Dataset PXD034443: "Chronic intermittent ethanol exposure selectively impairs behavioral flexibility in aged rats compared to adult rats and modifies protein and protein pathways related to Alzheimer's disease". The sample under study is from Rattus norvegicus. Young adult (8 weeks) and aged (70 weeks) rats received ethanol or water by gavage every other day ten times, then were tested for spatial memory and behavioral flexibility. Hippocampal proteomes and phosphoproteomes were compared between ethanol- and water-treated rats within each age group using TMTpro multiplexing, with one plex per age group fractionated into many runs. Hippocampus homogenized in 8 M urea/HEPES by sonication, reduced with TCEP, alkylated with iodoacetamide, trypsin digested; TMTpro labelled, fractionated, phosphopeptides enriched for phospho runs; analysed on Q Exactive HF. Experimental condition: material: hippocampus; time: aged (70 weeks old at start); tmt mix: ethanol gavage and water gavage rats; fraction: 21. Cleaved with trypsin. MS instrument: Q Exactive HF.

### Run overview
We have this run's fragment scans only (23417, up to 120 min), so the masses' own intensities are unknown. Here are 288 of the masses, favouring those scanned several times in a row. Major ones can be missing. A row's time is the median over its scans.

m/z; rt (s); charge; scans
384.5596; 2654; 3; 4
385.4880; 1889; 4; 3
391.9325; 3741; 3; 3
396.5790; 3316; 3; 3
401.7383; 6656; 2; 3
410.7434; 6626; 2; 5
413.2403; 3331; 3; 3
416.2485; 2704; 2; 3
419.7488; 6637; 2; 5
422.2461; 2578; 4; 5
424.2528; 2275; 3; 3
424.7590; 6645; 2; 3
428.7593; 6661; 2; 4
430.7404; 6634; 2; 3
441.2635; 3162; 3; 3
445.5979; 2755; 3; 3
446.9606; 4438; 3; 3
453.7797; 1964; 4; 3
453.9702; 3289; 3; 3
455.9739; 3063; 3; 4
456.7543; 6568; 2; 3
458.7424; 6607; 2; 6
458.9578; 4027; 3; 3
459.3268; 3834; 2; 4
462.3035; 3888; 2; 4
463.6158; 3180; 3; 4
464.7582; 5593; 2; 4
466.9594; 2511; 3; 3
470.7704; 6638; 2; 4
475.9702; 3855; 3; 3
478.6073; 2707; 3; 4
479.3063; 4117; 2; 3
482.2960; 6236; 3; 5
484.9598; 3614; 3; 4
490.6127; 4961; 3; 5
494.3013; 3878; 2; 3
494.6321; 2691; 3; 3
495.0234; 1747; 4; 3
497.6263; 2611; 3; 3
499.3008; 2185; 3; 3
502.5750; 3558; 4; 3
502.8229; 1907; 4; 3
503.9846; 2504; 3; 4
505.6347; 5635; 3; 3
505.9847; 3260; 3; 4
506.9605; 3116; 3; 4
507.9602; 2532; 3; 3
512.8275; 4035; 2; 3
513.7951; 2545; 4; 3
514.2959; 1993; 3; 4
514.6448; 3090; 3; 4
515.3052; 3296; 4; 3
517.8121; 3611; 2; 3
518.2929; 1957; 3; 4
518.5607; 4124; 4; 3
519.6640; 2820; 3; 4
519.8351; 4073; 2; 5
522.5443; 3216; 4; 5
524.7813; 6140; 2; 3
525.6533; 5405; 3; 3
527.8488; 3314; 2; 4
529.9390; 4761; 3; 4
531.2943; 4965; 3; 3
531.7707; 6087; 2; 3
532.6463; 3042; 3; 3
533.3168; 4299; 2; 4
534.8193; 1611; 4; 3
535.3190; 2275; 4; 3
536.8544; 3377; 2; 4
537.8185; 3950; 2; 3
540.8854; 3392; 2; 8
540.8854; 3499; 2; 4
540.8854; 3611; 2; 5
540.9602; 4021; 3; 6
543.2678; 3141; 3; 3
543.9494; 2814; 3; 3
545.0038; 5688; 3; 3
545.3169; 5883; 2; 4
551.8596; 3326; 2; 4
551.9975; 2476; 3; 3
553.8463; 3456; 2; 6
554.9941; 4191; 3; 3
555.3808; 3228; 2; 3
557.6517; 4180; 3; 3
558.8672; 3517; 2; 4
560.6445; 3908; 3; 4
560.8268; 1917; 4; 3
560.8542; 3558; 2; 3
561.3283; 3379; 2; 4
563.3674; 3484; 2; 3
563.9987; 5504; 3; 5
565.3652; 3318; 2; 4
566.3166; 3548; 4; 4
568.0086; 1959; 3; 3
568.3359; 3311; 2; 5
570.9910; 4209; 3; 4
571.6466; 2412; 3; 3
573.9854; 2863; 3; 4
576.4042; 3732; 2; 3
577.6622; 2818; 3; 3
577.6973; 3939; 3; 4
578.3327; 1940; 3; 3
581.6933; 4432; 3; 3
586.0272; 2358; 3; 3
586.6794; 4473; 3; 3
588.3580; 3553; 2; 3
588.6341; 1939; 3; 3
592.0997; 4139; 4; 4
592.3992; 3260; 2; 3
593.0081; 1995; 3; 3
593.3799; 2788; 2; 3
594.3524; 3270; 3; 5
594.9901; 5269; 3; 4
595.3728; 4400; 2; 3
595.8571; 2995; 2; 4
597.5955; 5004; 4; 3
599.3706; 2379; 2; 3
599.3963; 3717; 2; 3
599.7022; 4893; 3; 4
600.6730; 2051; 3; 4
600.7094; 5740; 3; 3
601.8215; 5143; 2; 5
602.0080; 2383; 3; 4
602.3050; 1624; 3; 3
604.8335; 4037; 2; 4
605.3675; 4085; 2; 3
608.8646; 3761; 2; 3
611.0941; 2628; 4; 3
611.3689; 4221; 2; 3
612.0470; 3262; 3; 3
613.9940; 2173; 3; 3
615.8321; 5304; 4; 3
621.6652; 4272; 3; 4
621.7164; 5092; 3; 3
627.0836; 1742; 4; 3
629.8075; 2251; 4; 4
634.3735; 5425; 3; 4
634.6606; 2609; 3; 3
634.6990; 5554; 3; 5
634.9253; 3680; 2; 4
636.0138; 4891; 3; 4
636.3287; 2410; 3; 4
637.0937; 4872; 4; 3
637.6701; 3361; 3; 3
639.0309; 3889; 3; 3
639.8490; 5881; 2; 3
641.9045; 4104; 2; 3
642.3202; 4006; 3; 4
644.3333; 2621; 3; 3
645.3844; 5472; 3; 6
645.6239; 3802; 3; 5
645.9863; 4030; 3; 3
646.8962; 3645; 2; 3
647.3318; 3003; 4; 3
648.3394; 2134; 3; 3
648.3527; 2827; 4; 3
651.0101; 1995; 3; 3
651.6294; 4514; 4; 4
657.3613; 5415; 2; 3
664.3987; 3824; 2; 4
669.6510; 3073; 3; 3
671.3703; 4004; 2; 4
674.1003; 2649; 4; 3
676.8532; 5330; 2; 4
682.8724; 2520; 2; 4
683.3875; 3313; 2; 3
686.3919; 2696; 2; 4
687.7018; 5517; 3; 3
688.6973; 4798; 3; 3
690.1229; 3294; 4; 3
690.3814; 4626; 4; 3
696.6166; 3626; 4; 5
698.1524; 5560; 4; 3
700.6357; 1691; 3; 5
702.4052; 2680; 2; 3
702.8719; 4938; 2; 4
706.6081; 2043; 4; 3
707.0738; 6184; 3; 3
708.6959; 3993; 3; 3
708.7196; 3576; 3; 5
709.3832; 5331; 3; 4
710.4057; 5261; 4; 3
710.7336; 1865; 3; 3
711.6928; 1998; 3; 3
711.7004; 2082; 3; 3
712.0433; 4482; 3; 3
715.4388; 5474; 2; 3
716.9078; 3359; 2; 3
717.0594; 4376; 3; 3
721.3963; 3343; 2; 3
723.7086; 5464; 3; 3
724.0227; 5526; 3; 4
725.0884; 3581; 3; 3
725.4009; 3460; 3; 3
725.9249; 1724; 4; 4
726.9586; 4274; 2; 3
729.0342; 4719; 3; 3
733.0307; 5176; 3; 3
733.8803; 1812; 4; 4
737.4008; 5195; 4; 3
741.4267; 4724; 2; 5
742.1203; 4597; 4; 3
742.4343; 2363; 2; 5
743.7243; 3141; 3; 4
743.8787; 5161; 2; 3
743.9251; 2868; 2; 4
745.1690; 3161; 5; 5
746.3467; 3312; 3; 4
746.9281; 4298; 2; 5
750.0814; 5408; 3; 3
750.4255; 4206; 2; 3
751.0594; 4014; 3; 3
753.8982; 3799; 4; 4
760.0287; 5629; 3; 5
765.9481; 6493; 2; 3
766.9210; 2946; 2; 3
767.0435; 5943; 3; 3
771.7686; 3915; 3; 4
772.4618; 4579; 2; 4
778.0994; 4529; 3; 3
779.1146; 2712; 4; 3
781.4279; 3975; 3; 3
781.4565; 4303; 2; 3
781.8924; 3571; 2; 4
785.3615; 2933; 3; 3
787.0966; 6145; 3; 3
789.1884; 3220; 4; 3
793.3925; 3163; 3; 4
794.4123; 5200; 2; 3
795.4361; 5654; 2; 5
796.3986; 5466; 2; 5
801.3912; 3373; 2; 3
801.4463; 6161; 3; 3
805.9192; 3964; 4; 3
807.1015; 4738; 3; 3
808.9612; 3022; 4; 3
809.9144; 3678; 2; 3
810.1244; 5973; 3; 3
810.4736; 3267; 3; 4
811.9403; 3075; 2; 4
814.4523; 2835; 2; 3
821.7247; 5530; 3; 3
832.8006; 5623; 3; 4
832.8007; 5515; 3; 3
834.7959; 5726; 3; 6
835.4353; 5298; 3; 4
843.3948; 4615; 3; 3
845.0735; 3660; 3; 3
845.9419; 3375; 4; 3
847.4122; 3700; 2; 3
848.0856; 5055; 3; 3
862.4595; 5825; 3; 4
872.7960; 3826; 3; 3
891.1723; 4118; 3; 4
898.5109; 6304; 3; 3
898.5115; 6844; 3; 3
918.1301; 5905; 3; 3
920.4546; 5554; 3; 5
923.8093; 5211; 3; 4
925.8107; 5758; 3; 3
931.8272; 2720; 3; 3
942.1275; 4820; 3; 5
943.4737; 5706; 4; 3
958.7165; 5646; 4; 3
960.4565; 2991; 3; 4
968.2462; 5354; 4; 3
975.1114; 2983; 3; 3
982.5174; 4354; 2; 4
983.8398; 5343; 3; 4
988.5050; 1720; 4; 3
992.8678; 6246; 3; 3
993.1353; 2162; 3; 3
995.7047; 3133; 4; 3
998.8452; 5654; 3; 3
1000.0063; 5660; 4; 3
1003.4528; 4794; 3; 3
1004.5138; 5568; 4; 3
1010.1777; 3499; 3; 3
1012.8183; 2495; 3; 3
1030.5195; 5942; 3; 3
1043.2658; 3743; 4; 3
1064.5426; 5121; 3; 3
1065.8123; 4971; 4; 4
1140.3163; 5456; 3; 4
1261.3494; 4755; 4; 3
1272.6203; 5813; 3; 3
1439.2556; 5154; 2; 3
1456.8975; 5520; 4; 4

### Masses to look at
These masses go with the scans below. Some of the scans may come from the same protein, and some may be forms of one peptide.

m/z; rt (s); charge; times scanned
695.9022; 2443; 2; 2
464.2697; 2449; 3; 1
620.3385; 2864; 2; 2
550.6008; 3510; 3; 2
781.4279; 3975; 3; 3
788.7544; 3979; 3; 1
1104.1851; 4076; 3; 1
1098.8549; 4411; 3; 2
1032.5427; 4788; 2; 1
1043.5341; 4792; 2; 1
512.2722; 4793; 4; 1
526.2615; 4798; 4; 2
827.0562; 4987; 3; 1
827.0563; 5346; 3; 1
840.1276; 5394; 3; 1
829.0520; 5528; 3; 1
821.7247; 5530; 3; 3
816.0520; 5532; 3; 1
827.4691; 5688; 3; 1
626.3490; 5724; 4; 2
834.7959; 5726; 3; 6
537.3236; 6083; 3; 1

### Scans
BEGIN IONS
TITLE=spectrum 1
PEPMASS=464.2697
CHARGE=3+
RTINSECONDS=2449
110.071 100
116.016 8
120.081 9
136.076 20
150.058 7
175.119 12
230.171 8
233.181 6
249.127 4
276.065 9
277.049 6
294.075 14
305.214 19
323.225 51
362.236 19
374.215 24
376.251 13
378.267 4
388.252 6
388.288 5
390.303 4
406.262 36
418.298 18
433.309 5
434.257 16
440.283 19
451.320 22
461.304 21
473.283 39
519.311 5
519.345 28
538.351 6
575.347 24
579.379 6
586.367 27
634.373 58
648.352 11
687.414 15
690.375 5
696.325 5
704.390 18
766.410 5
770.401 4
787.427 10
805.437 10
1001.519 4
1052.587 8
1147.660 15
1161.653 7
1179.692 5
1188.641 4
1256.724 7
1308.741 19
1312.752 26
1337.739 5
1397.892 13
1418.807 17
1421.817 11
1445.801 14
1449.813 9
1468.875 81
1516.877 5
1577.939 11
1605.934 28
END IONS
Suggested sequence: [+304.2071]-GVNETLVAQR - 0.99
Protein: RAB11-binding protein RELCH (Relch, A0A8I5ZRA1)
Fragment assignments:
ion	m/z
y1	175.119
intact tag	305.214
b1	362.236
y3	374.215
a2	433.309
b2	461.304
y4	473.283
b3	575.347
y5	586.367
y6	687.414
b4	704.390
b5-H2O	787.427
b5	805.437

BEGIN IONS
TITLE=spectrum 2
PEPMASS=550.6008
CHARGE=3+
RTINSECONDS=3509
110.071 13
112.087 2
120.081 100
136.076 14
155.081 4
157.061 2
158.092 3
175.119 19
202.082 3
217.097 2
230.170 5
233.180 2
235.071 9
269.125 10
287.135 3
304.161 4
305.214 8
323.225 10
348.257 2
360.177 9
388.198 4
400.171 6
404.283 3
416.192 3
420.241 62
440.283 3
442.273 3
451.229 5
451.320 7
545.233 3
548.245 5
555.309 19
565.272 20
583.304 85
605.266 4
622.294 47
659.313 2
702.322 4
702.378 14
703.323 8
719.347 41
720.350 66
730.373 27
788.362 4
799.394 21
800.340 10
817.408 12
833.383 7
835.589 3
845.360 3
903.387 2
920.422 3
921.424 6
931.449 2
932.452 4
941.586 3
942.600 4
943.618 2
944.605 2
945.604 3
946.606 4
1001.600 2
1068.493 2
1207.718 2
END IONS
Suggested sequence: [+304.2071]-DYFSNPGNFER - 0.99
Protein: RAB11-binding protein RELCH (Relch, A0A8I5ZRA1)
Fragment assignments:
ion	m/z
Imm-R-NH3	112.087
Imm-F	120.081
Imm-Y	136.076
int PG	155.081
y1-NH3	158.092
y1	175.119
int SN	202.082
int NPG	269.125
y2-NH3	287.135
y2	304.161
intact tag	305.214
y6++	360.177
int PGNF	416.192
b1	420.241
y3	451.229
int PGNFE	545.233
y4-NH3	548.245
a2	555.309
y4	565.272
b2	583.304
y5-NH3	605.266
y5	622.294
y6-NH3	702.322
a3	702.378
y6	719.347
b3	730.373
b4-H2O	799.394
b4	817.408
y7	833.383
y8-NH3	903.387
y8	920.422
b5	931.449
b7-NH3	1068.493

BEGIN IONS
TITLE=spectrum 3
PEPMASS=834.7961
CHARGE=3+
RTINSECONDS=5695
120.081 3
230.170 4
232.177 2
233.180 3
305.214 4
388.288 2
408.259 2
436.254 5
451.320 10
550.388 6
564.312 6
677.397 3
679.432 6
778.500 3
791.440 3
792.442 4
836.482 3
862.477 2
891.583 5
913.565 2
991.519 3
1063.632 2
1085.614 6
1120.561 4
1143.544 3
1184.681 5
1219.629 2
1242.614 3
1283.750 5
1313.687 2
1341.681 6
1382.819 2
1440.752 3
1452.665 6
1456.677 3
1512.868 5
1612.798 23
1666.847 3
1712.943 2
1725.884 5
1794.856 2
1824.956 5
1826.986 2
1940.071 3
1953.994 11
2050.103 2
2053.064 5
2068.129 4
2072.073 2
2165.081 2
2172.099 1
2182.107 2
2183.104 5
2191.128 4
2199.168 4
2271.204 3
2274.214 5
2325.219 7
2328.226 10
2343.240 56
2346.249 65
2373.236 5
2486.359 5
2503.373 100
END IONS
Suggested sequence: [+304.2071]-MQINAEEVVVGDLVEVK[+304.2071] + a sodium ion in place of a proton (+21.982 Da) (site open) - 0.90
Protein: Sodium/potassium-transporting ATPase subunit alpha-2 (Atp1a2, P06686)
Fragment assignments:
ion	m/z
intact tag	305.214
a1	408.259
b1	436.254
y1	451.320
y2	550.388
b2	564.312
b3	677.397
y3	679.432
y4	778.500
b4	791.440
b5	862.477
y5	891.583
b6	991.519
y7	1085.614
b7	1120.561
y8	1184.681
b8	1219.629
y9	1283.750
y10	1382.819
y16-NH3	2050.103

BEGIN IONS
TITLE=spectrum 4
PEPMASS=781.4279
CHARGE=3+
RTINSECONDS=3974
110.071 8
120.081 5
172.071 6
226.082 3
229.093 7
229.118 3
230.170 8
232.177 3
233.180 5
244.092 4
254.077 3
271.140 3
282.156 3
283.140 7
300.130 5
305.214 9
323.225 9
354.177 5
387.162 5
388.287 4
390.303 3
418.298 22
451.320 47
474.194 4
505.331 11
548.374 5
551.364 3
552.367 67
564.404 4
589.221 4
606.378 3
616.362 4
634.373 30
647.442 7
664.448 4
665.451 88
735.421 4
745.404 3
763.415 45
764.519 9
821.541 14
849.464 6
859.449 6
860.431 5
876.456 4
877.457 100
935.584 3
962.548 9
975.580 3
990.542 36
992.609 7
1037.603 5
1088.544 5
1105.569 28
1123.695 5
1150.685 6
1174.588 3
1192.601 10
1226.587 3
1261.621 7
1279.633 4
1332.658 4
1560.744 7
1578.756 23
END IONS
Suggested sequence: [+304.2071]-LSEENIDSSAGNGVLTK[+304.2071] - 0.99
Protein: RAB11-binding protein RELCH (Relch, A0A8I5ZRA1)
Fragment assignments:
ion	m/z
int GN	172.071
int EN-H2O	226.082
int GNG	229.093
int ID	229.118
int EN	244.092
int NGV	271.140
int AGNG	300.130
intact tag	305.214
a1	390.303
b1	418.298
y1	451.320
b2	505.331
y2	552.367
a3	606.378
b3-H2O	616.362
b3	634.373
y3-H2O	647.442
y3	665.451
a4	735.421
b4-H2O	745.404
b4	763.415
y4	764.519
y5	821.541
a5	849.464
b5-H2O	859.449
b5-NH3	860.431
b5	877.457
y6	935.584
a6	962.548
y7-NH3	975.580
b6	990.542
y7	992.609
b7-NH3	1088.544
b7	1105.569
y9	1150.685
b8-H2O	1174.588
b8	1192.601
b9-H2O	1261.621
b9	1279.633
b10-H2O	1332.658
b13-H2O	1560.744
b13	1578.756

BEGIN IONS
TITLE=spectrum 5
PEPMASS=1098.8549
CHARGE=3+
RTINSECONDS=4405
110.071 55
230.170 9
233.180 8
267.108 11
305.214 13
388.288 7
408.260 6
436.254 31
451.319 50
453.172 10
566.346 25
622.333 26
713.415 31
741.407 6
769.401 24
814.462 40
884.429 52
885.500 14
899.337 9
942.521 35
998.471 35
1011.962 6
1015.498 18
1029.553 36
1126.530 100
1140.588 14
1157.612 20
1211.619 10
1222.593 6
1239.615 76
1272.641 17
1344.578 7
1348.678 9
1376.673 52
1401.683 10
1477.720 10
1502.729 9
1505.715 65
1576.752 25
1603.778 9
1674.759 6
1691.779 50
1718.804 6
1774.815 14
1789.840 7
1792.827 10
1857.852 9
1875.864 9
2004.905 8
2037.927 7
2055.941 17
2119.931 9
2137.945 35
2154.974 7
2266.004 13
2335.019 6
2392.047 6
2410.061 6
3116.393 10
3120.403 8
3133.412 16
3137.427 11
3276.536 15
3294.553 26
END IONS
Suggested sequence: [+304.2071]-MWFDNQIHEADTTEDQSGATFDK[+304.2071] - 0.99
Protein: Sodium/potassium-transporting ATPase subunit alpha-2 (Atp1a2, P06686)
Fragment assignments:
ion	m/z
Imm-H	110.071
int HE	267.108
intact tag	305.214
a1	408.260
b1	436.254
y1	451.319
int HEAD	453.172
y2	566.346
b2	622.333
y3	713.415
a3	741.407
b3	769.401
y4	814.462
b4	884.429
y5	885.500
y6	942.521
b5	998.471
b14++	1011.962
y7	1029.553
b6	1126.530
y8-NH3	1140.588
y8	1157.612
a7	1211.619
b7-NH3	1222.593
b7	1239.615
y9	1272.641
a8	1348.678
b8	1376.673
y10	1401.683
a9	1477.720
y11	1502.729
b9	1505.715
b10	1576.752
y12	1603.778
b11-NH3	1674.759
b11	1691.779
y13	1718.804
b12-H2O	1774.815
y14	1789.840
b12	1792.827
b13-H2O	1875.864
b14-H2O	2004.905
y16-H2O	2037.927
y16	2055.941
b15-H2O	2119.931
b15	2137.945
b16	2266.004
b17-H2O	2335.019
b18-H2O	2392.047
b18	2410.061
p	3294.553

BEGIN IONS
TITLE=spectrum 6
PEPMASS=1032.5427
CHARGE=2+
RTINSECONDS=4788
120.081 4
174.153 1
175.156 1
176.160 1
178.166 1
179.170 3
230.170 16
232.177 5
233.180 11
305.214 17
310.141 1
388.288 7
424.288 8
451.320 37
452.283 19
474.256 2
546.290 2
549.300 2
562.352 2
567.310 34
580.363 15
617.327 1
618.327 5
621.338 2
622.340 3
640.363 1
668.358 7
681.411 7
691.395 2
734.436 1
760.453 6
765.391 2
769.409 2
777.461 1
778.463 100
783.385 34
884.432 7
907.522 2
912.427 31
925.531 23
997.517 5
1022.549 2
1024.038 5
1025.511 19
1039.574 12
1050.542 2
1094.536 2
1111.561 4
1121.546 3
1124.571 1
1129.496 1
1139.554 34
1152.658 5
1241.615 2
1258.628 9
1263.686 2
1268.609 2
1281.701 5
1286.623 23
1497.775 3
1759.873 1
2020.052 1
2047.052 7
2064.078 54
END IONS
Suggested sequence: [+304.2071]-FDTDELNFPTEK[+304.2071] - 0.99
Protein: Sodium/potassium-transporting ATPase subunit alpha-2 (Atp1a2, P06686)
Fragment assignments:
ion	m/z
Imm-F	120.081
intact tag	305.214
a1	424.288
y1	451.320
b1	452.283
b2-H2O	549.300
y2-H2O	562.352
b2	567.310
y2	580.363
a3	640.363
b3	668.358
y3	681.411
y4-H2O	760.453
y4	778.463
b4	783.385
a5	884.432
y5-H2O	907.522
b5	912.427
y5	925.531
a6	997.517
y6-NH3	1022.549
p-NH3++	1024.038
b6	1025.511
y6	1039.574
a7	1111.561
b7-H2O	1121.546
b7	1139.554
y7	1152.658
a8	1258.628
y8-H2O	1263.686
b8-H2O	1268.609
y8	1281.701
b8	1286.623
y10	1497.775
p	2064.078

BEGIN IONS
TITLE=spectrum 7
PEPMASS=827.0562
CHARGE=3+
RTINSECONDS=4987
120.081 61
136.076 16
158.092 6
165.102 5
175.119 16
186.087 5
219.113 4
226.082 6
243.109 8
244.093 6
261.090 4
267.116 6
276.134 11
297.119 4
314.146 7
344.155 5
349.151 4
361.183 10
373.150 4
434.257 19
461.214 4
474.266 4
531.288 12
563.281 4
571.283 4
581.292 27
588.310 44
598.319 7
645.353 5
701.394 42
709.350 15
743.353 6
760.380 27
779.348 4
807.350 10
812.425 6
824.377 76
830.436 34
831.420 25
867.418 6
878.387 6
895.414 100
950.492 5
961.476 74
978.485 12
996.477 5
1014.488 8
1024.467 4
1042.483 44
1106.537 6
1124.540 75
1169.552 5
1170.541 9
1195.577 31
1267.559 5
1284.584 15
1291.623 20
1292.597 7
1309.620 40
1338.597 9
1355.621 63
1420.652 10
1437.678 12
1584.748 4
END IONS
Suggested sequence: [+304.2071]-EM[+15.9949]QDAFQNAYMELGGLGER - 0.99
Protein: Sodium/potassium-transporting ATPase subunit alpha-2 (Atp1a2, P06686)
Fragment assignments:
ion	m/z
Imm-F	120.081
Imm-Y	136.076
y1-NH3	158.092
y1	175.119
int NA	186.087
int AF	219.113
int QN	243.109
int QD	244.093
int ME	261.090
int FQ	276.134
int QNA	314.146
y3-NH3	344.155
int NAY	349.151
y3	361.183
b1	434.257
int AFQN	461.214
y4	474.266
y5	531.288
b2-H2O	563.281
y6-NH3	571.283
b2	581.292
y6	588.310
b3-CH4SO	645.353
y7	701.394
b3	709.350
b4-CH4SO	760.380
b4-NH3	807.350
y8-H2O	812.425
b4	824.377
y8	830.436
b5-CH4SO	831.420
a5	867.418
b5-NH3	878.387
b5	895.414
y9	961.476
b6-CH4SO	978.485
a6	1014.488
b6-H2O	1024.467
b6	1042.483
y10-H2O	1106.537
y10	1124.540
b7	1170.541
y11	1195.577
b8-NH3	1267.559
b8	1284.584
b9-CH4SO	1291.623
y12-NH3	1292.597
y12	1309.620
b9-NH3	1338.597
b9	1355.621
y13-NH3	1420.652
y13	1437.678
y14	1584.748

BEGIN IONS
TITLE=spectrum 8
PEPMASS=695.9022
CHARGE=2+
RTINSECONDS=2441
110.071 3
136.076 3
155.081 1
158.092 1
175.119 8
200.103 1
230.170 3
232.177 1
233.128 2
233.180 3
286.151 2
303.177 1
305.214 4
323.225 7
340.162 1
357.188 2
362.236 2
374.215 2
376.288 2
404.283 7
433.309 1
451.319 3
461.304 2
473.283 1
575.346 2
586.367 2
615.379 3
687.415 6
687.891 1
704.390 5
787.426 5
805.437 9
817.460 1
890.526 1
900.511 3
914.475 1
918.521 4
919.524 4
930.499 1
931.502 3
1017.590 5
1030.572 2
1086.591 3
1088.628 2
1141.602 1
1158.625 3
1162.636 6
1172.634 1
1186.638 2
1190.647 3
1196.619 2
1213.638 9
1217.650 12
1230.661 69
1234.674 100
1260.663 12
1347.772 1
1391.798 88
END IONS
Same neutral mass as scan 1, at another charge and at about the same time. Recurring here: scan 1's b3, b4, b5, y1, y3, y4, y5 and y6.
Suggested sequence: [+304.2071]-GVNETLVAQR - 0.99
Protein: RAB11-binding protein RELCH (Relch, A0A8I5ZRA1)
Fragment assignments:
ion	m/z
y1-NH3	158.092
y1	175.119
y2-NH3	286.151
y2	303.177
intact tag	305.214
y3-NH3	357.188
b1	362.236
y3	374.215
a2	433.309
b2	461.304
y4	473.283
b3	575.346
y5	586.367
y6	687.415
b4	704.390
b5-H2O	787.426
b5	805.437
a6	890.526
b6-H2O	900.511
b6	918.521
y8	930.499
b7	1017.590
b8	1088.628

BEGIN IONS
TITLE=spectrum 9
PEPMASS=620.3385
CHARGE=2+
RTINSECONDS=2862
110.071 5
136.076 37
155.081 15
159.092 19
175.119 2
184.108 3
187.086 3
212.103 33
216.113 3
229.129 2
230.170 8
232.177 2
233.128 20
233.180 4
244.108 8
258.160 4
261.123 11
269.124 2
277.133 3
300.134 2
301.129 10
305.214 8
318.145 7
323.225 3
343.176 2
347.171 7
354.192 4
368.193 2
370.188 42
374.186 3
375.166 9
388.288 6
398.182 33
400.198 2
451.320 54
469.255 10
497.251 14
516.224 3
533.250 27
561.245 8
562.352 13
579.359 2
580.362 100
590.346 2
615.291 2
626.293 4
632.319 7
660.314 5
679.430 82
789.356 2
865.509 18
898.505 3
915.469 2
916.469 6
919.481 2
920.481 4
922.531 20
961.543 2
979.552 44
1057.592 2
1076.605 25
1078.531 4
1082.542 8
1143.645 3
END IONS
Suggested sequence: YPGGWVEK[+304.2071] - 0.99
Protein: Sodium/potassium-transporting ATPase subunit alpha-2 (Atp1a2, P06686)
Fragment assignments:
ion	m/z
Imm-Y	136.076
int PG	155.081
Imm-W	159.092
int PGG	212.103
int GW-CO	216.113
a2	233.128
int GW	244.108
b2	261.123
b3-H2O	300.134
int GGW	301.129
intact tag	305.214
b3	318.145
int GWV	343.176
a4	347.171
b4	375.166
int PGGW	398.182
int GGWV	400.198
y1	451.320
int PGGWV	497.251
a5	533.250
b5	561.245
y2-H2O	562.352
y2	580.362
int PGGWVE	626.293
a6	632.319
b6	660.314
y3	679.430
b7	789.356
y4	865.509
y5	922.531
y6-H2O	961.543
y6	979.552
y7	1076.605

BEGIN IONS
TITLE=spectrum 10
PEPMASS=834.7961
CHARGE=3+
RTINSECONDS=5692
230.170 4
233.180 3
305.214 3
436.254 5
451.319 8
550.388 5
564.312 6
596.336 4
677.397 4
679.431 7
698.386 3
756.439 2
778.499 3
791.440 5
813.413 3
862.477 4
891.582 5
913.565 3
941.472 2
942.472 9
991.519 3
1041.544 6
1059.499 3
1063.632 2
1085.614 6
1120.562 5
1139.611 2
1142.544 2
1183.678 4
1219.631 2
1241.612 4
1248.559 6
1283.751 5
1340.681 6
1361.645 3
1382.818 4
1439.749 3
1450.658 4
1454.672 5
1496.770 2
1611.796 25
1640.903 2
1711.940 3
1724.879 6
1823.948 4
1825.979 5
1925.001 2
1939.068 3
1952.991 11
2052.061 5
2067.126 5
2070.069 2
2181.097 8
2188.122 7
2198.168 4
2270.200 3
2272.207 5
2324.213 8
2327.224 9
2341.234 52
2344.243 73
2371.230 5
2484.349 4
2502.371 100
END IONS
The same neutral mass and time as scan 3, whose b8, y2, y3, y4, y5, y7, y9 and y10 are here too. So it is probably the same peptide, although on its own this scan gives no match.
Suggested sequence: unidentified

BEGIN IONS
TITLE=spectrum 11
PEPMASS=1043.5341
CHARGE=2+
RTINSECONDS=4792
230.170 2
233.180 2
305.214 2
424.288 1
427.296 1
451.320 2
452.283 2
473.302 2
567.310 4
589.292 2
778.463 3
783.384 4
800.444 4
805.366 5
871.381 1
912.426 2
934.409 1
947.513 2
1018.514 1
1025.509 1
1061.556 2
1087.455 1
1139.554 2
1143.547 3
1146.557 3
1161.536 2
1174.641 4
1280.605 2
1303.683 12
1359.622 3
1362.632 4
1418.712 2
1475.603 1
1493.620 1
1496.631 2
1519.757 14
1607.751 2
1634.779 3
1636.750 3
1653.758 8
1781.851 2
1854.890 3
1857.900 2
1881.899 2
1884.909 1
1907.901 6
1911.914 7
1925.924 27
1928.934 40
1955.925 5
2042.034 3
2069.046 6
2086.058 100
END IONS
Compared with scan 6, the neutral mass is about 21.98 Da heavier. Shared peaks include scan 6's b1, b2, b4, b5, b6, b7 and y1. Shifted by that mass: scan 6's y4 to 800.444, y5 to 947.513, y6 to 1061.556, y7 to 1174.641, y8 to 1303.683.
Suggested sequence: [+304.2071]-FDTDELNFPTEK[+304.2071] plus a sodium ion in place of a proton (+21.982 Da), site not determined - 0.90
Protein: Sodium/potassium-transporting ATPase subunit alpha-2 (Atp1a2, P06686)
Fragment assignments:
ion	m/z
intact tag	305.214
a1	424.288
y1	451.320
b1	452.283
b2	567.310
b4	783.384
y4	800.444
b5	912.426
y5	947.513
b6	1025.509
y6	1061.556
b7	1139.554
y7	1174.641
y8	1303.683
y9	1418.712
y10	1519.757
y11	1634.779
p	2086.058

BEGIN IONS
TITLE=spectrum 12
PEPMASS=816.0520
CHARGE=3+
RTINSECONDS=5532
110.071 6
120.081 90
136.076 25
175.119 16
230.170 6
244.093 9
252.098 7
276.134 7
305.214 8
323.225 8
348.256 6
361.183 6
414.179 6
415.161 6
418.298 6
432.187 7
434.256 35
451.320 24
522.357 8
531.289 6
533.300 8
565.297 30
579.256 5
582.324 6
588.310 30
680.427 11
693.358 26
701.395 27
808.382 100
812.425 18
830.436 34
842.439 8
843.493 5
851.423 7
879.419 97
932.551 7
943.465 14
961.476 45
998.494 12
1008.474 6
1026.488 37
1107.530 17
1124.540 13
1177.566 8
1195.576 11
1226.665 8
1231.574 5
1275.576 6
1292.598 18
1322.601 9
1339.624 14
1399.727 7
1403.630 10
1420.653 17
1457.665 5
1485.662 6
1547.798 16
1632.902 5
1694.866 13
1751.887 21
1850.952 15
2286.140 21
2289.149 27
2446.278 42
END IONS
Relative to scan 7, this peptide measures about 33.01 Da lighter. Recurring here: that scan's y3, y5, y6, y7, y8, y9, y10 and y11. Moved by the same mass: scan 7's b9 to 1322.601.
Suggested sequence: [+304.2071]-EMQDAFQN[-17.0265]AYMELGGLGER - 0.70
Protein: Sodium/potassium-transporting ATPase subunit alpha-2 (Atp1a2, P06686), if the peptide is right
Fragment assignments:
ion	m/z
Imm-F	120.081
Imm-Y	136.076
y1	175.119
int QD	244.093
int FQ	276.134
intact tag	305.214
y3	361.183
b1	434.256
y5	531.289
b2	565.297
y6	588.310
b3	693.358
y7	701.395
b4	808.382
y8-H2O	812.425
y8	830.436
a5	851.423
b5	879.419
y9-H2O	943.465
y9	961.476
a6	998.494
b6-H2O	1008.474
b6	1026.488
y10	1124.540
y11-H2O	1177.566
y11	1195.576
y12-NH3	1275.576
y12	1292.598
b9	1322.601
y13-NH3	1403.630
y13	1420.653
a10	1457.665
b10	1485.662

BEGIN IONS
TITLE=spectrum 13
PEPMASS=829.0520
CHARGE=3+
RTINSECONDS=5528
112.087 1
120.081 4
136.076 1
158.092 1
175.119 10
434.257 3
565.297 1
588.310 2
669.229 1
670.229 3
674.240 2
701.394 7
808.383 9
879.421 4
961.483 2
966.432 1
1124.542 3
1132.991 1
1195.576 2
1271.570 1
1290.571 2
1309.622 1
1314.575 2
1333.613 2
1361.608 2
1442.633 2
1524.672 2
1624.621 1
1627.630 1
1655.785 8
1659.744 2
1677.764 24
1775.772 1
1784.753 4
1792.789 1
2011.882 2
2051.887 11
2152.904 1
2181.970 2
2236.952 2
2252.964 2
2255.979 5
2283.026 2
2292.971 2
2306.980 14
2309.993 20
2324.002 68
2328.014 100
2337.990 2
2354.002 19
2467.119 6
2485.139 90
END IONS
Suggested sequence: none found

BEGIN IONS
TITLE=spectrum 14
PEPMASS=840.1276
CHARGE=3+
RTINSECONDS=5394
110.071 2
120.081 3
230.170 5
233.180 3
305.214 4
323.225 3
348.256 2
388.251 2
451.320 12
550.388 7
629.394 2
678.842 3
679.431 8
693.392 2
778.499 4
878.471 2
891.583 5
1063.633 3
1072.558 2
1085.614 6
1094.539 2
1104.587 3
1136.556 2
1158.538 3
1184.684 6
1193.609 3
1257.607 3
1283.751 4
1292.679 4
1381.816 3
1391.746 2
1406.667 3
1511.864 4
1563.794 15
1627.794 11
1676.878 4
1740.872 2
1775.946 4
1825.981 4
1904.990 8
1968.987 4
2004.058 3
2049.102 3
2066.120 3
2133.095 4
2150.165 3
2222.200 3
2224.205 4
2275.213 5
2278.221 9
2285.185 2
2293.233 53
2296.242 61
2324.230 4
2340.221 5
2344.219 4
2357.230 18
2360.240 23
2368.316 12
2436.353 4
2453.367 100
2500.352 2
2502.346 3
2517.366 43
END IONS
Suggested sequence: [+304.2071]-M[+15.9949]QINAEEVVVGDLVEVK[+304.2071] with a sodium ion in place of a proton (+21.982 Da); the site is not settled - 0.40
Protein: Sodium/potassium-transporting ATPase subunit alpha-2 (Atp1a2, P06686), if the peptide is right
Fragment assignments:
ion	m/z
intact tag	305.214
y1	451.320
y2	550.388
b3-CH4SO	629.394
y3	679.431
b3	693.392
y4	778.499
b5	878.471
y5	891.583
y7	1063.633
b7-CH4SO	1094.539
b7	1158.538
b8-CH4SO	1193.609
b8	1257.607
b9-CH4SO	1292.679
b10-CH4SO	1391.746
y11	1511.864
b12-CH4SO	1563.794
b12	1627.794
b13-CH4SO	1676.878
b13	1740.872
b14-CH4SO	1775.946
y14	1825.981
b15-CH4SO	1904.990
b15	1968.987
b16-CH4SO	2004.058
y16-H2O	2049.102

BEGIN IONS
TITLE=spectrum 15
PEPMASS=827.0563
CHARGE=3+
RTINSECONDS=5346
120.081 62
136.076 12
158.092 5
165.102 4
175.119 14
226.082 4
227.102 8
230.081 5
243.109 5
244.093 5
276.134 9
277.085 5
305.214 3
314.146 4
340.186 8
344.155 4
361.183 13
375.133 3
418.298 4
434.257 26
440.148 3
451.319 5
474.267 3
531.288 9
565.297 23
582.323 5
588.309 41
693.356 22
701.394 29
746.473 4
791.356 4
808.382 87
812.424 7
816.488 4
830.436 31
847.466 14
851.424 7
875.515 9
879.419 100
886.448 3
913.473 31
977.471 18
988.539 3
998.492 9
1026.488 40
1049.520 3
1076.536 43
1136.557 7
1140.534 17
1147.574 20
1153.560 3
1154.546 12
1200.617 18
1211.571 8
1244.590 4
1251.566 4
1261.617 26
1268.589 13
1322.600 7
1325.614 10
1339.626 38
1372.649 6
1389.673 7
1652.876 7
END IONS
Same precursor as scan 7, but 6 min later. A modification may sit on another residue here, which would move the fragments between the two sites. Shared peaks include scan 7's b1, y1, y3, y4, y5, y6, y7 and y8.
Suggested sequence: [+304.2071]-EMQDAFQNAYM[+15.9949]ELGGLGER - 0.99
Protein: Sodium/potassium-transporting ATPase subunit alpha-2 (Atp1a2, P06686)
Fragment assignments:
ion	m/z
Imm-F	120.081
Imm-Y	136.076
y1-NH3	158.092
y1	175.119
int QN	243.109
int QD	244.093
int FQ	276.134
int M[+15.9949]E	277.085
intact tag	305.214
int QNA	314.146
y3-NH3	344.155
y3	361.183
int MQD	375.133
b1	434.257
int YM[+15.9949]E	440.148
y4	474.267
y5	531.288
b2	565.297
y6	588.309
b3	693.356
y7	701.394
b4-NH3	791.356
b4	808.382
y8-H2O	812.424
y8	830.436
a5	851.424
b5	879.419
y9-CH4SO	913.473
y9	977.471
a6	998.492
b6	1026.488
y10-CH4SO	1076.536
y10	1140.534
y11-CH4SO	1147.574
b7	1154.546
y11	1211.571
b8-NH3	1251.566
y12-CH4SO	1261.617
b8	1268.589
b9-NH3	1322.600
y12	1325.614
b9	1339.626
y13-CH4SO	1389.673

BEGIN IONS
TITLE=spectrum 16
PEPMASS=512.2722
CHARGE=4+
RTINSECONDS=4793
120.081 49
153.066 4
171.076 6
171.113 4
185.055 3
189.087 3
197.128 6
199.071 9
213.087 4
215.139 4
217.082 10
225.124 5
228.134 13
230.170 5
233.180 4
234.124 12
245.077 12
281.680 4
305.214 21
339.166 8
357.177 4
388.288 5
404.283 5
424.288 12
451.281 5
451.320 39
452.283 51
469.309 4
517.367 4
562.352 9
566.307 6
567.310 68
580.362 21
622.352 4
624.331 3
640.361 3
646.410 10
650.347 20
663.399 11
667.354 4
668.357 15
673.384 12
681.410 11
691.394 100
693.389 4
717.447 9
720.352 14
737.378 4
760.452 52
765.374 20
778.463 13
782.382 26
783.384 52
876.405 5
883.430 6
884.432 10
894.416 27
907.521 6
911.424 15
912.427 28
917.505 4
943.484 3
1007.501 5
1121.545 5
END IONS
Suggested sequence: unidentified

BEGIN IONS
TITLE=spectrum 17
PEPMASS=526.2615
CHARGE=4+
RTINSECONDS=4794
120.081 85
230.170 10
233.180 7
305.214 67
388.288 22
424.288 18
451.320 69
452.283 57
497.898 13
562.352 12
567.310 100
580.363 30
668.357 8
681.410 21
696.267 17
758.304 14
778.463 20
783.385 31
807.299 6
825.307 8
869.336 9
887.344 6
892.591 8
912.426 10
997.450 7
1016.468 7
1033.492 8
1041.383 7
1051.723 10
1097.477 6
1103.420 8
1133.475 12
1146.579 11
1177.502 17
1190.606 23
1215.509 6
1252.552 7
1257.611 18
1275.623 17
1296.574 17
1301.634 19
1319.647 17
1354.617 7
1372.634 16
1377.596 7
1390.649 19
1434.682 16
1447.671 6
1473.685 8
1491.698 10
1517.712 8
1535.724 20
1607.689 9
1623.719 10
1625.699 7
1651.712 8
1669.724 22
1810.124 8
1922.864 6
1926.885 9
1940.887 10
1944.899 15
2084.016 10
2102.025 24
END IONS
Suggested sequence: unknown

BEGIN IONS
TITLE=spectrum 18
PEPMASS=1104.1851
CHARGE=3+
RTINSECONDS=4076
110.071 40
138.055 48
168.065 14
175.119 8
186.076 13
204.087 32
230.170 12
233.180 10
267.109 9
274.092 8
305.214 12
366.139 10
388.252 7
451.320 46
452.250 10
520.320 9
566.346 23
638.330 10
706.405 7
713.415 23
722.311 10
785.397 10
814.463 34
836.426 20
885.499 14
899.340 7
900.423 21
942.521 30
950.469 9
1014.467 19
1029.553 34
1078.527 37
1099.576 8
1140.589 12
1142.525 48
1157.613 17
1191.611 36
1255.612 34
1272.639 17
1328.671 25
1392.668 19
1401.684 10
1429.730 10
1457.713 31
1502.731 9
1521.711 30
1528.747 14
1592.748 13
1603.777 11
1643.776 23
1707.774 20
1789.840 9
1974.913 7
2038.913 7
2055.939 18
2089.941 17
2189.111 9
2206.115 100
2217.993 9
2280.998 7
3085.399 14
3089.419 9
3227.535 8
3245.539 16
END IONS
Against scan 5, this peptide measures about 15.99 Da heavier. The peaks in common include scan 5's y7, y8, y9, y10, y11, y12, y14 and y16. Moved by the same mass: scan 5's b1 to 452.250, b2 to 638.330, b3 to 785.397, b4 to 900.423, b5 to 1014.467.
Suggested sequence: [+304.2071]-M[+15.9949]WFDNQIHEADTTEDQSGATFDK[+304.2071] - 0.98
Protein: Sodium/potassium-transporting ATPase subunit alpha-2 (Atp1a2, P06686)
Fragment assignments:
ion	m/z
Imm-H	110.071
int HE	267.109
intact tag	305.214
y1	451.320
b1	452.250
y2	566.346
b2	638.330
y3	713.415
b3	785.397
y4	814.463
b4-CH4SO	836.426
y5	885.499
b4	900.423
y6	942.521
b5-CH4SO	950.469
b5	1014.467
y7	1029.553
b6-CH4SO	1078.527
y8-NH3	1140.589
b6	1142.525
y8	1157.613
b7-CH4SO	1191.611
b7	1255.612
y9	1272.639
b8-CH4SO	1328.671
b8	1392.668
y10	1401.684
b9-CH4SO	1457.713
y11	1502.731
b9	1521.711
b10-CH4SO	1528.747
b10	1592.748
y12	1603.777
b11-CH4SO	1643.776
b11	1707.774
y14	1789.840
b14-CH4SO	1974.913
b14	2038.913
y16	2055.939
b15-CH4SO	2089.941
b16-CH4SO	2217.993

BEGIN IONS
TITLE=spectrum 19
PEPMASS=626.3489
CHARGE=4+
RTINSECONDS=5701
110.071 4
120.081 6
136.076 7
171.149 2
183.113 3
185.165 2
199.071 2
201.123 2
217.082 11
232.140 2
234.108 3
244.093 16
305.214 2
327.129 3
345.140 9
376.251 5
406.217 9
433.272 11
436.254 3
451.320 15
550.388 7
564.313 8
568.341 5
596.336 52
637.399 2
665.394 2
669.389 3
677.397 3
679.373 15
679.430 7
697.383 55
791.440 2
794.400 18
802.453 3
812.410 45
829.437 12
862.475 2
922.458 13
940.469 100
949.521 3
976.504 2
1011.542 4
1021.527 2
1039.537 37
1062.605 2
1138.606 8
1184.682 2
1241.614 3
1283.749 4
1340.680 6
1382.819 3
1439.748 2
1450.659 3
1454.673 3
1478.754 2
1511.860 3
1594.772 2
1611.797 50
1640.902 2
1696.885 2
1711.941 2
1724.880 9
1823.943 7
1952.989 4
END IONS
The same neutral mass as scan 3, at another charge and at about the same time. A modification may sit on another residue here, which would move the fragments between the two sites. The peaks in common include that scan's b1, b2, b3, b4, b5, y1, y2 and y3.
Suggested sequence: [+304.2071]-MQINAEEVVVGDLVEVK[+304.2071] and a sodium ion in place of a proton (+21.982 Da), position not fixed by the fragments - 0.90
Protein: Sodium/potassium-transporting ATPase subunit alpha-2 (Atp1a2, P06686)
Fragment assignments:
ion	m/z
intact tag	305.214
b1	436.254
y1	451.320
y2	550.388
b2	564.313
b3	677.397
y3	679.430
b4	791.440
b5	862.475
b8	1241.614
b9	1340.680
b10	1439.748
b11-H2O	1478.754
y11	1511.860
b12-NH3	1594.772
b12	1611.797
y12	1640.902
a13	1696.885
y13	1711.941
b13	1724.880
b14	1823.943
b15	1952.989

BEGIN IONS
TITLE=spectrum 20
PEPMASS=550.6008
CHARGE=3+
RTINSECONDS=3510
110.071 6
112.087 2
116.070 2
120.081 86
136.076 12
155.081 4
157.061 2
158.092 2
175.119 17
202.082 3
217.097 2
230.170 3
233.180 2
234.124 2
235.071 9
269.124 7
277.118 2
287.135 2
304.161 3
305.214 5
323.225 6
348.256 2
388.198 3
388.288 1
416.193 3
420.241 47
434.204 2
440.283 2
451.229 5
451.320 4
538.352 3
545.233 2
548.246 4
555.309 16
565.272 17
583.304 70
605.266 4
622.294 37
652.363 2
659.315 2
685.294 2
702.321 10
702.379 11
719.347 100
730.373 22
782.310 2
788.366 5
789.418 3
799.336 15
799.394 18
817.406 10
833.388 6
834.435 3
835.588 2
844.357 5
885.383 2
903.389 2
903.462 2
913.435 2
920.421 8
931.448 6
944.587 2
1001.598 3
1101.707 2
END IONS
Same precursor as scan 2 and at about the same time. The peaks in common include that scan's y1, y2, y3, y4, y5, y6, y7 and y8.
Suggested sequence: [+304.2071]-DYFSNPGNFER - 0.99
Protein: RAB11-binding protein RELCH (Relch, A0A8I5ZRA1)
Fragment assignments:
ion	m/z
Imm-R-NH3	112.087
Imm-F	120.081
Imm-Y	136.076
int PG	155.081
y1-NH3	158.092
y1	175.119
int SN	202.082
int NPG	269.124
int FE	277.118
y2-NH3	287.135
y2	304.161
intact tag	305.214
int PGNF	416.193
b1	420.241
y3-NH3	434.204
y3	451.229
int PGNFE	545.233
y4-NH3	548.246
a2	555.309
y4	565.272
b2	583.304
y5-NH3	605.266
y5	622.294
y6-NH3	702.321
a3	702.379
y6	719.347
b3	730.373
b4-H2O	799.394
b4	817.406
y7	833.388
y8-NH3	903.389
b5-H2O	913.435
y8	920.421
b5	931.448

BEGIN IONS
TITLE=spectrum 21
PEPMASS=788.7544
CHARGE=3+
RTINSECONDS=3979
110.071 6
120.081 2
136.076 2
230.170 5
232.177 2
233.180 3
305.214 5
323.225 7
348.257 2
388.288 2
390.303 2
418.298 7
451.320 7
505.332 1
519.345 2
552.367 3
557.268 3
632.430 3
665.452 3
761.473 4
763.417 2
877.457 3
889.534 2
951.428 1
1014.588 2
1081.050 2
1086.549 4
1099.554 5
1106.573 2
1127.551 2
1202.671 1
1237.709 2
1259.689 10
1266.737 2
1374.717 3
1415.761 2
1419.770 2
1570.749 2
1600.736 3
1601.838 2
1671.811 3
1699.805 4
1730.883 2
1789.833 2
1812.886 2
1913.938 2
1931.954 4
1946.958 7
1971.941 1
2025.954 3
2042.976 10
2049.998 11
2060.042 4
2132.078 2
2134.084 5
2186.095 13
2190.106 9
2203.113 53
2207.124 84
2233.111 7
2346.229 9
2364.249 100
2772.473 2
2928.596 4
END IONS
Suggested sequence: [+304.2071]-LSEENIDSSAGNGVLTK[+304.2071] with a sodium ion in place of a proton (+21.982 Da); the site is not settled - 0.40
Protein: RAB11-binding protein RELCH (Relch, A0A8I5ZRA1), if the peptide is right
Fragment assignments:
ion	m/z
intact tag	305.214
a1	390.303
b1	418.298
y1	451.320
b2	505.332
y2	552.367
y3	665.452
b4	763.417
b5	877.457
a7	1099.554
b7	1127.551
y10	1237.709
y11	1374.717
b13	1600.736
y13	1601.838
a14	1671.811
b14	1699.805
y14	1730.883
b15	1812.886
b16	1913.938
y16	1946.958
p	2364.249

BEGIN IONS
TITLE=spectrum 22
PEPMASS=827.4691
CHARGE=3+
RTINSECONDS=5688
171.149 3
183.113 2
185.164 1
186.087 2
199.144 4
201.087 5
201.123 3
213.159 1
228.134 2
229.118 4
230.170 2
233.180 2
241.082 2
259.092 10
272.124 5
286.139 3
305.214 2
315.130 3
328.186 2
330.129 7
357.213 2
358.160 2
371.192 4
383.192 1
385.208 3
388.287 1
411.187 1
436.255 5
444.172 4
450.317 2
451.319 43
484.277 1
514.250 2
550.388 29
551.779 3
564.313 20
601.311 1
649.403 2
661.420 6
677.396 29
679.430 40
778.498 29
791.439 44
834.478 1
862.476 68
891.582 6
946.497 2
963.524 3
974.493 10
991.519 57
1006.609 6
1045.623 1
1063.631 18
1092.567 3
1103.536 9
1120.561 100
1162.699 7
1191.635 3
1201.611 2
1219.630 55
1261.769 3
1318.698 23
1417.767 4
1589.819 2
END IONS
Against scan 3, the neutral mass is about 21.98 Da lighter. Recurring here: that scan's b6, b7, b8, y1, y2, y3, y4 and y5. Shifted by that mass: that scan's y7 to 1063.631, y8 to 1162.699, y9 to 1261.769.
Suggested sequence: [+304.2071]-MQINAEEVVVGDLVEVK[+304.2071] - 0.99
Protein: Sodium/potassium-transporting ATPase subunit alpha-2 (Atp1a2, P06686)
Fragment assignments:
ion	m/z
int VV-CO	171.149
int LV-CO	185.164
int NA	186.087
int VV	199.144
int AE	201.087
int EV-CO	201.123
int LV	213.159
int IN	228.134
int EV	229.118
int EE-H2O	241.082
int EE	259.092
int VGD	272.124
int GDL	286.139
intact tag	305.214
int NAE	315.130
int EVV	328.186
int AEE	330.129
int EEV	358.160
int VVGD	371.192
int VGDL	385.208
b1	436.255
int NAEE	444.172
y1	451.319
y2	550.388
b2	564.313
a3	649.403
y3-H2O	661.420
b3	677.396
y3	679.430
y4	778.498
b4	791.439
a5	834.478
b5	862.476
y5	891.582
a6	963.524
b6-NH3	974.493
b6	991.519
y6	1006.609
y7-H2O	1045.623
y7	1063.631
a7	1092.567
b7-NH3	1103.536
b7	1120.561
y8	1162.699
a8	1191.635
b8-H2O	1201.611
b8	1219.630
y9	1261.769
b9	1318.698
b10	1417.767
b12	1589.819

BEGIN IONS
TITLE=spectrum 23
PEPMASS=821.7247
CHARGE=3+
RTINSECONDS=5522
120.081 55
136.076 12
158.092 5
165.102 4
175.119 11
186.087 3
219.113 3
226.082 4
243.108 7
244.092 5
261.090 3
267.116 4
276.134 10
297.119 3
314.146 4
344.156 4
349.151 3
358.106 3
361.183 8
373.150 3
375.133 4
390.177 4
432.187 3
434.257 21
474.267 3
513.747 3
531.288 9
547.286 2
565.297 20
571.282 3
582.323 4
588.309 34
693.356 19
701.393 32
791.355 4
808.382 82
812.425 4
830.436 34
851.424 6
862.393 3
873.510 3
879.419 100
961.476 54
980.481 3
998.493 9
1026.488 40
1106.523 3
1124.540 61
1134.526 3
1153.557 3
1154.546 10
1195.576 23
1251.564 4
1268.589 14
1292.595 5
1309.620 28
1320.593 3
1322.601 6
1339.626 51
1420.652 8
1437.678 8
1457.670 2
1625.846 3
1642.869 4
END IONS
Relative to scan 7, this peptide measures about 15.99 Da lighter. Recurring here: that scan's y6, y7, y8, y9, y10, y11, y12 and y13. Moved by the same mass: scan 7's b2 to 565.297, b3 to 693.356, b4 to 808.382, b5 to 879.419, b6 to 1026.488.
Suggested sequence: [+304.2071]-EMQDAFQNAYMELGGLGER - 0.99
Protein: Sodium/potassium-transporting ATPase subunit alpha-2 (Atp1a2, P06686)
Fragment assignments:
ion	m/z
Imm-F	120.081
Imm-Y	136.076
y1-NH3	158.092
y1	175.119
int NA	186.087
int AF	219.113
int QN	243.108
int QD	244.092
int ME	261.090
int FQ	276.134
int QNA	314.146
y3-NH3	344.156
int NAY	349.151
y3	361.183
int MQD	375.133
int FQN	390.177
b1	434.257
y4	474.267
y5	531.288
b2-H2O	547.286
b2	565.297
y6-NH3	571.282
y6	588.309
b3	693.356
y7	701.393
b4-NH3	791.355
b4	808.382
y8-H2O	812.425
y8	830.436
a5	851.424
b5-NH3	862.393
b5	879.419
y9	961.476
a6	998.493
b6	1026.488
y10-H2O	1106.523
y10	1124.540
b7	1154.546
y11	1195.576
b8-NH3	1251.564
b8	1268.589
y12-NH3	1292.595
y12	1309.620
b9-NH3	1322.601
b9	1339.626
y13-NH3	1420.652
y13	1437.678

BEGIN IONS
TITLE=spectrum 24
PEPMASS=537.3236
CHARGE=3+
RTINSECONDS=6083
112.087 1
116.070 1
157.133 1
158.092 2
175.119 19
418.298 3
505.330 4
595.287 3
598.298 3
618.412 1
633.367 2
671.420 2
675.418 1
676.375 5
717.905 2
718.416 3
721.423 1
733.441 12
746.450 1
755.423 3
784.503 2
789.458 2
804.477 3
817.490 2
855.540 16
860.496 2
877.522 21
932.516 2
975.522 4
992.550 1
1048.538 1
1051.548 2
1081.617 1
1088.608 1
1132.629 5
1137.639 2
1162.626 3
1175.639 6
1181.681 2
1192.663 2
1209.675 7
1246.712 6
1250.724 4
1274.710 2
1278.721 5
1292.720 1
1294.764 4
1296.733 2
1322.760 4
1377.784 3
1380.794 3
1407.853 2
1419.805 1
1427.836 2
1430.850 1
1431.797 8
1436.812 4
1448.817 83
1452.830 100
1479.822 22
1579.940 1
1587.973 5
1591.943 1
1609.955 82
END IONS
Suggested sequence: [+304.2071]-LSIDAIAAQLLR + a sodium ion in place of a proton (+21.982 Da) (site open) - 0.90
Protein: RAB11-binding protein RELCH (Relch, A0A8I5ZRA1)
Fragment assignments:
ion	m/z
Imm-R-NH3	112.087
y1-NH3	158.092
y1	175.119
b1	418.298
b2	505.330
b3	618.412
y6	671.420
b4	755.423
y7	784.503
y8	855.540
y9-NH3	975.522
y9	992.550
b8	1081.617
y10-NH3	1088.608
y11-NH3	1175.639
a9	1181.681
y11	1192.663
b9	1209.675
a10	1294.764
b10	1322.760
p	1609.955

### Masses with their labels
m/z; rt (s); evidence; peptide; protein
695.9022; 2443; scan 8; [+304.2071]-GVNETLVAQR; Relch
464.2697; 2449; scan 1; [+304.2071]-GVNETLVAQR; Relch
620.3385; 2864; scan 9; YPGGWVEK[+304.2071]; Atp1a2
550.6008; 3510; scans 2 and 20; [+304.2071]-DYFSNPGNFER; Relch
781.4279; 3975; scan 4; [+304.2071]-LSEENIDSSAGNGVLTK[+304.2071]; Relch
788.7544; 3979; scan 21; [+304.2071]-LSEENIDSSAGNGVLTK[+304.2071], carrying a sodium ion in place of a proton (+21.982 Da) at an undetermined site (only a guess); Relch, if the peptide is right
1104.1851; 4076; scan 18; [+304.2071]-M[+15.9949]WFDNQIHEADTTEDQSGATFDK[+304.2071]; Atp1a2
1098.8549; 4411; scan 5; [+304.2071]-MWFDNQIHEADTTEDQSGATFDK[+304.2071]; Atp1a2
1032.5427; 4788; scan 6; [+304.2071]-FDTDELNFPTEK[+304.2071]; Atp1a2
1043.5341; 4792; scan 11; [+304.2071]-FDTDELNFPTEK[+304.2071] + a sodium ion in place of a proton (+21.982 Da) (site open); Atp1a2
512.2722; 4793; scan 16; not assigned; -
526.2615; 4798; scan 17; not assigned; -
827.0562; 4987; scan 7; [+304.2071]-EM[+15.9949]QDAFQNAYMELGGLGER; Atp1a2
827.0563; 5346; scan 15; [+304.2071]-EMQDAFQNAYM[+15.9949]ELGGLGER; Atp1a2
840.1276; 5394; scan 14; [+304.2071]-M[+15.9949]QINAEEVVVGDLVEVK[+304.2071] with a sodium ion in place of a proton (+21.982 Da) (unlocalised) (only a guess); Atp1a2, if the peptide is right
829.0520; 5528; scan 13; not assigned; -
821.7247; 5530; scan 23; [+304.2071]-EMQDAFQNAYMELGGLGER; Atp1a2
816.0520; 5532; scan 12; [+304.2071]-EMQDAFQN[-17.0265]AYMELGGLGER (uncertain); Atp1a2, if the peptide is right
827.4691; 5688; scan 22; [+304.2071]-MQINAEEVVVGDLVEVK[+304.2071]; Atp1a2
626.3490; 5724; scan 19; [+304.2071]-MQINAEEVVVGDLVEVK[+304.2071] plus a sodium ion in place of a proton (+21.982 Da), site not determined; Atp1a2
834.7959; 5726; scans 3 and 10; [+304.2071]-MQINAEEVVVGDLVEVK[+304.2071] + a sodium ion in place of a proton (+21.982 Da) (site open); Atp1a2
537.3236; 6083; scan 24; [+304.2071]-LSIDAIAAQLLR with a sodium ion in place of a proton (+21.982 Da); the site is not settled; Relch

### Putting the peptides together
- Scans 1, 2, 4, 8, 20 and 24: 4 peptides of RAB11-binding protein RELCH (Relch, A0A8I5ZRA1). These scans cover residues 92-103, 129-139, 898-914 and 1004-1013 of its 1226 residues. Scan 21 may belong here too.
- Scans 3, 5, 6, 7, 9, 11, 15, 18, 19, 22 and 23: 5 peptides of Sodium/potassium-transporting ATPase subunit alpha-2 (Atp1a2, P06686). These scans cover residues 176-192, 389-411, 530-548, 568-579 and 1009-1016 of its 1020 residues. Scans 12 and 14 may belong here too.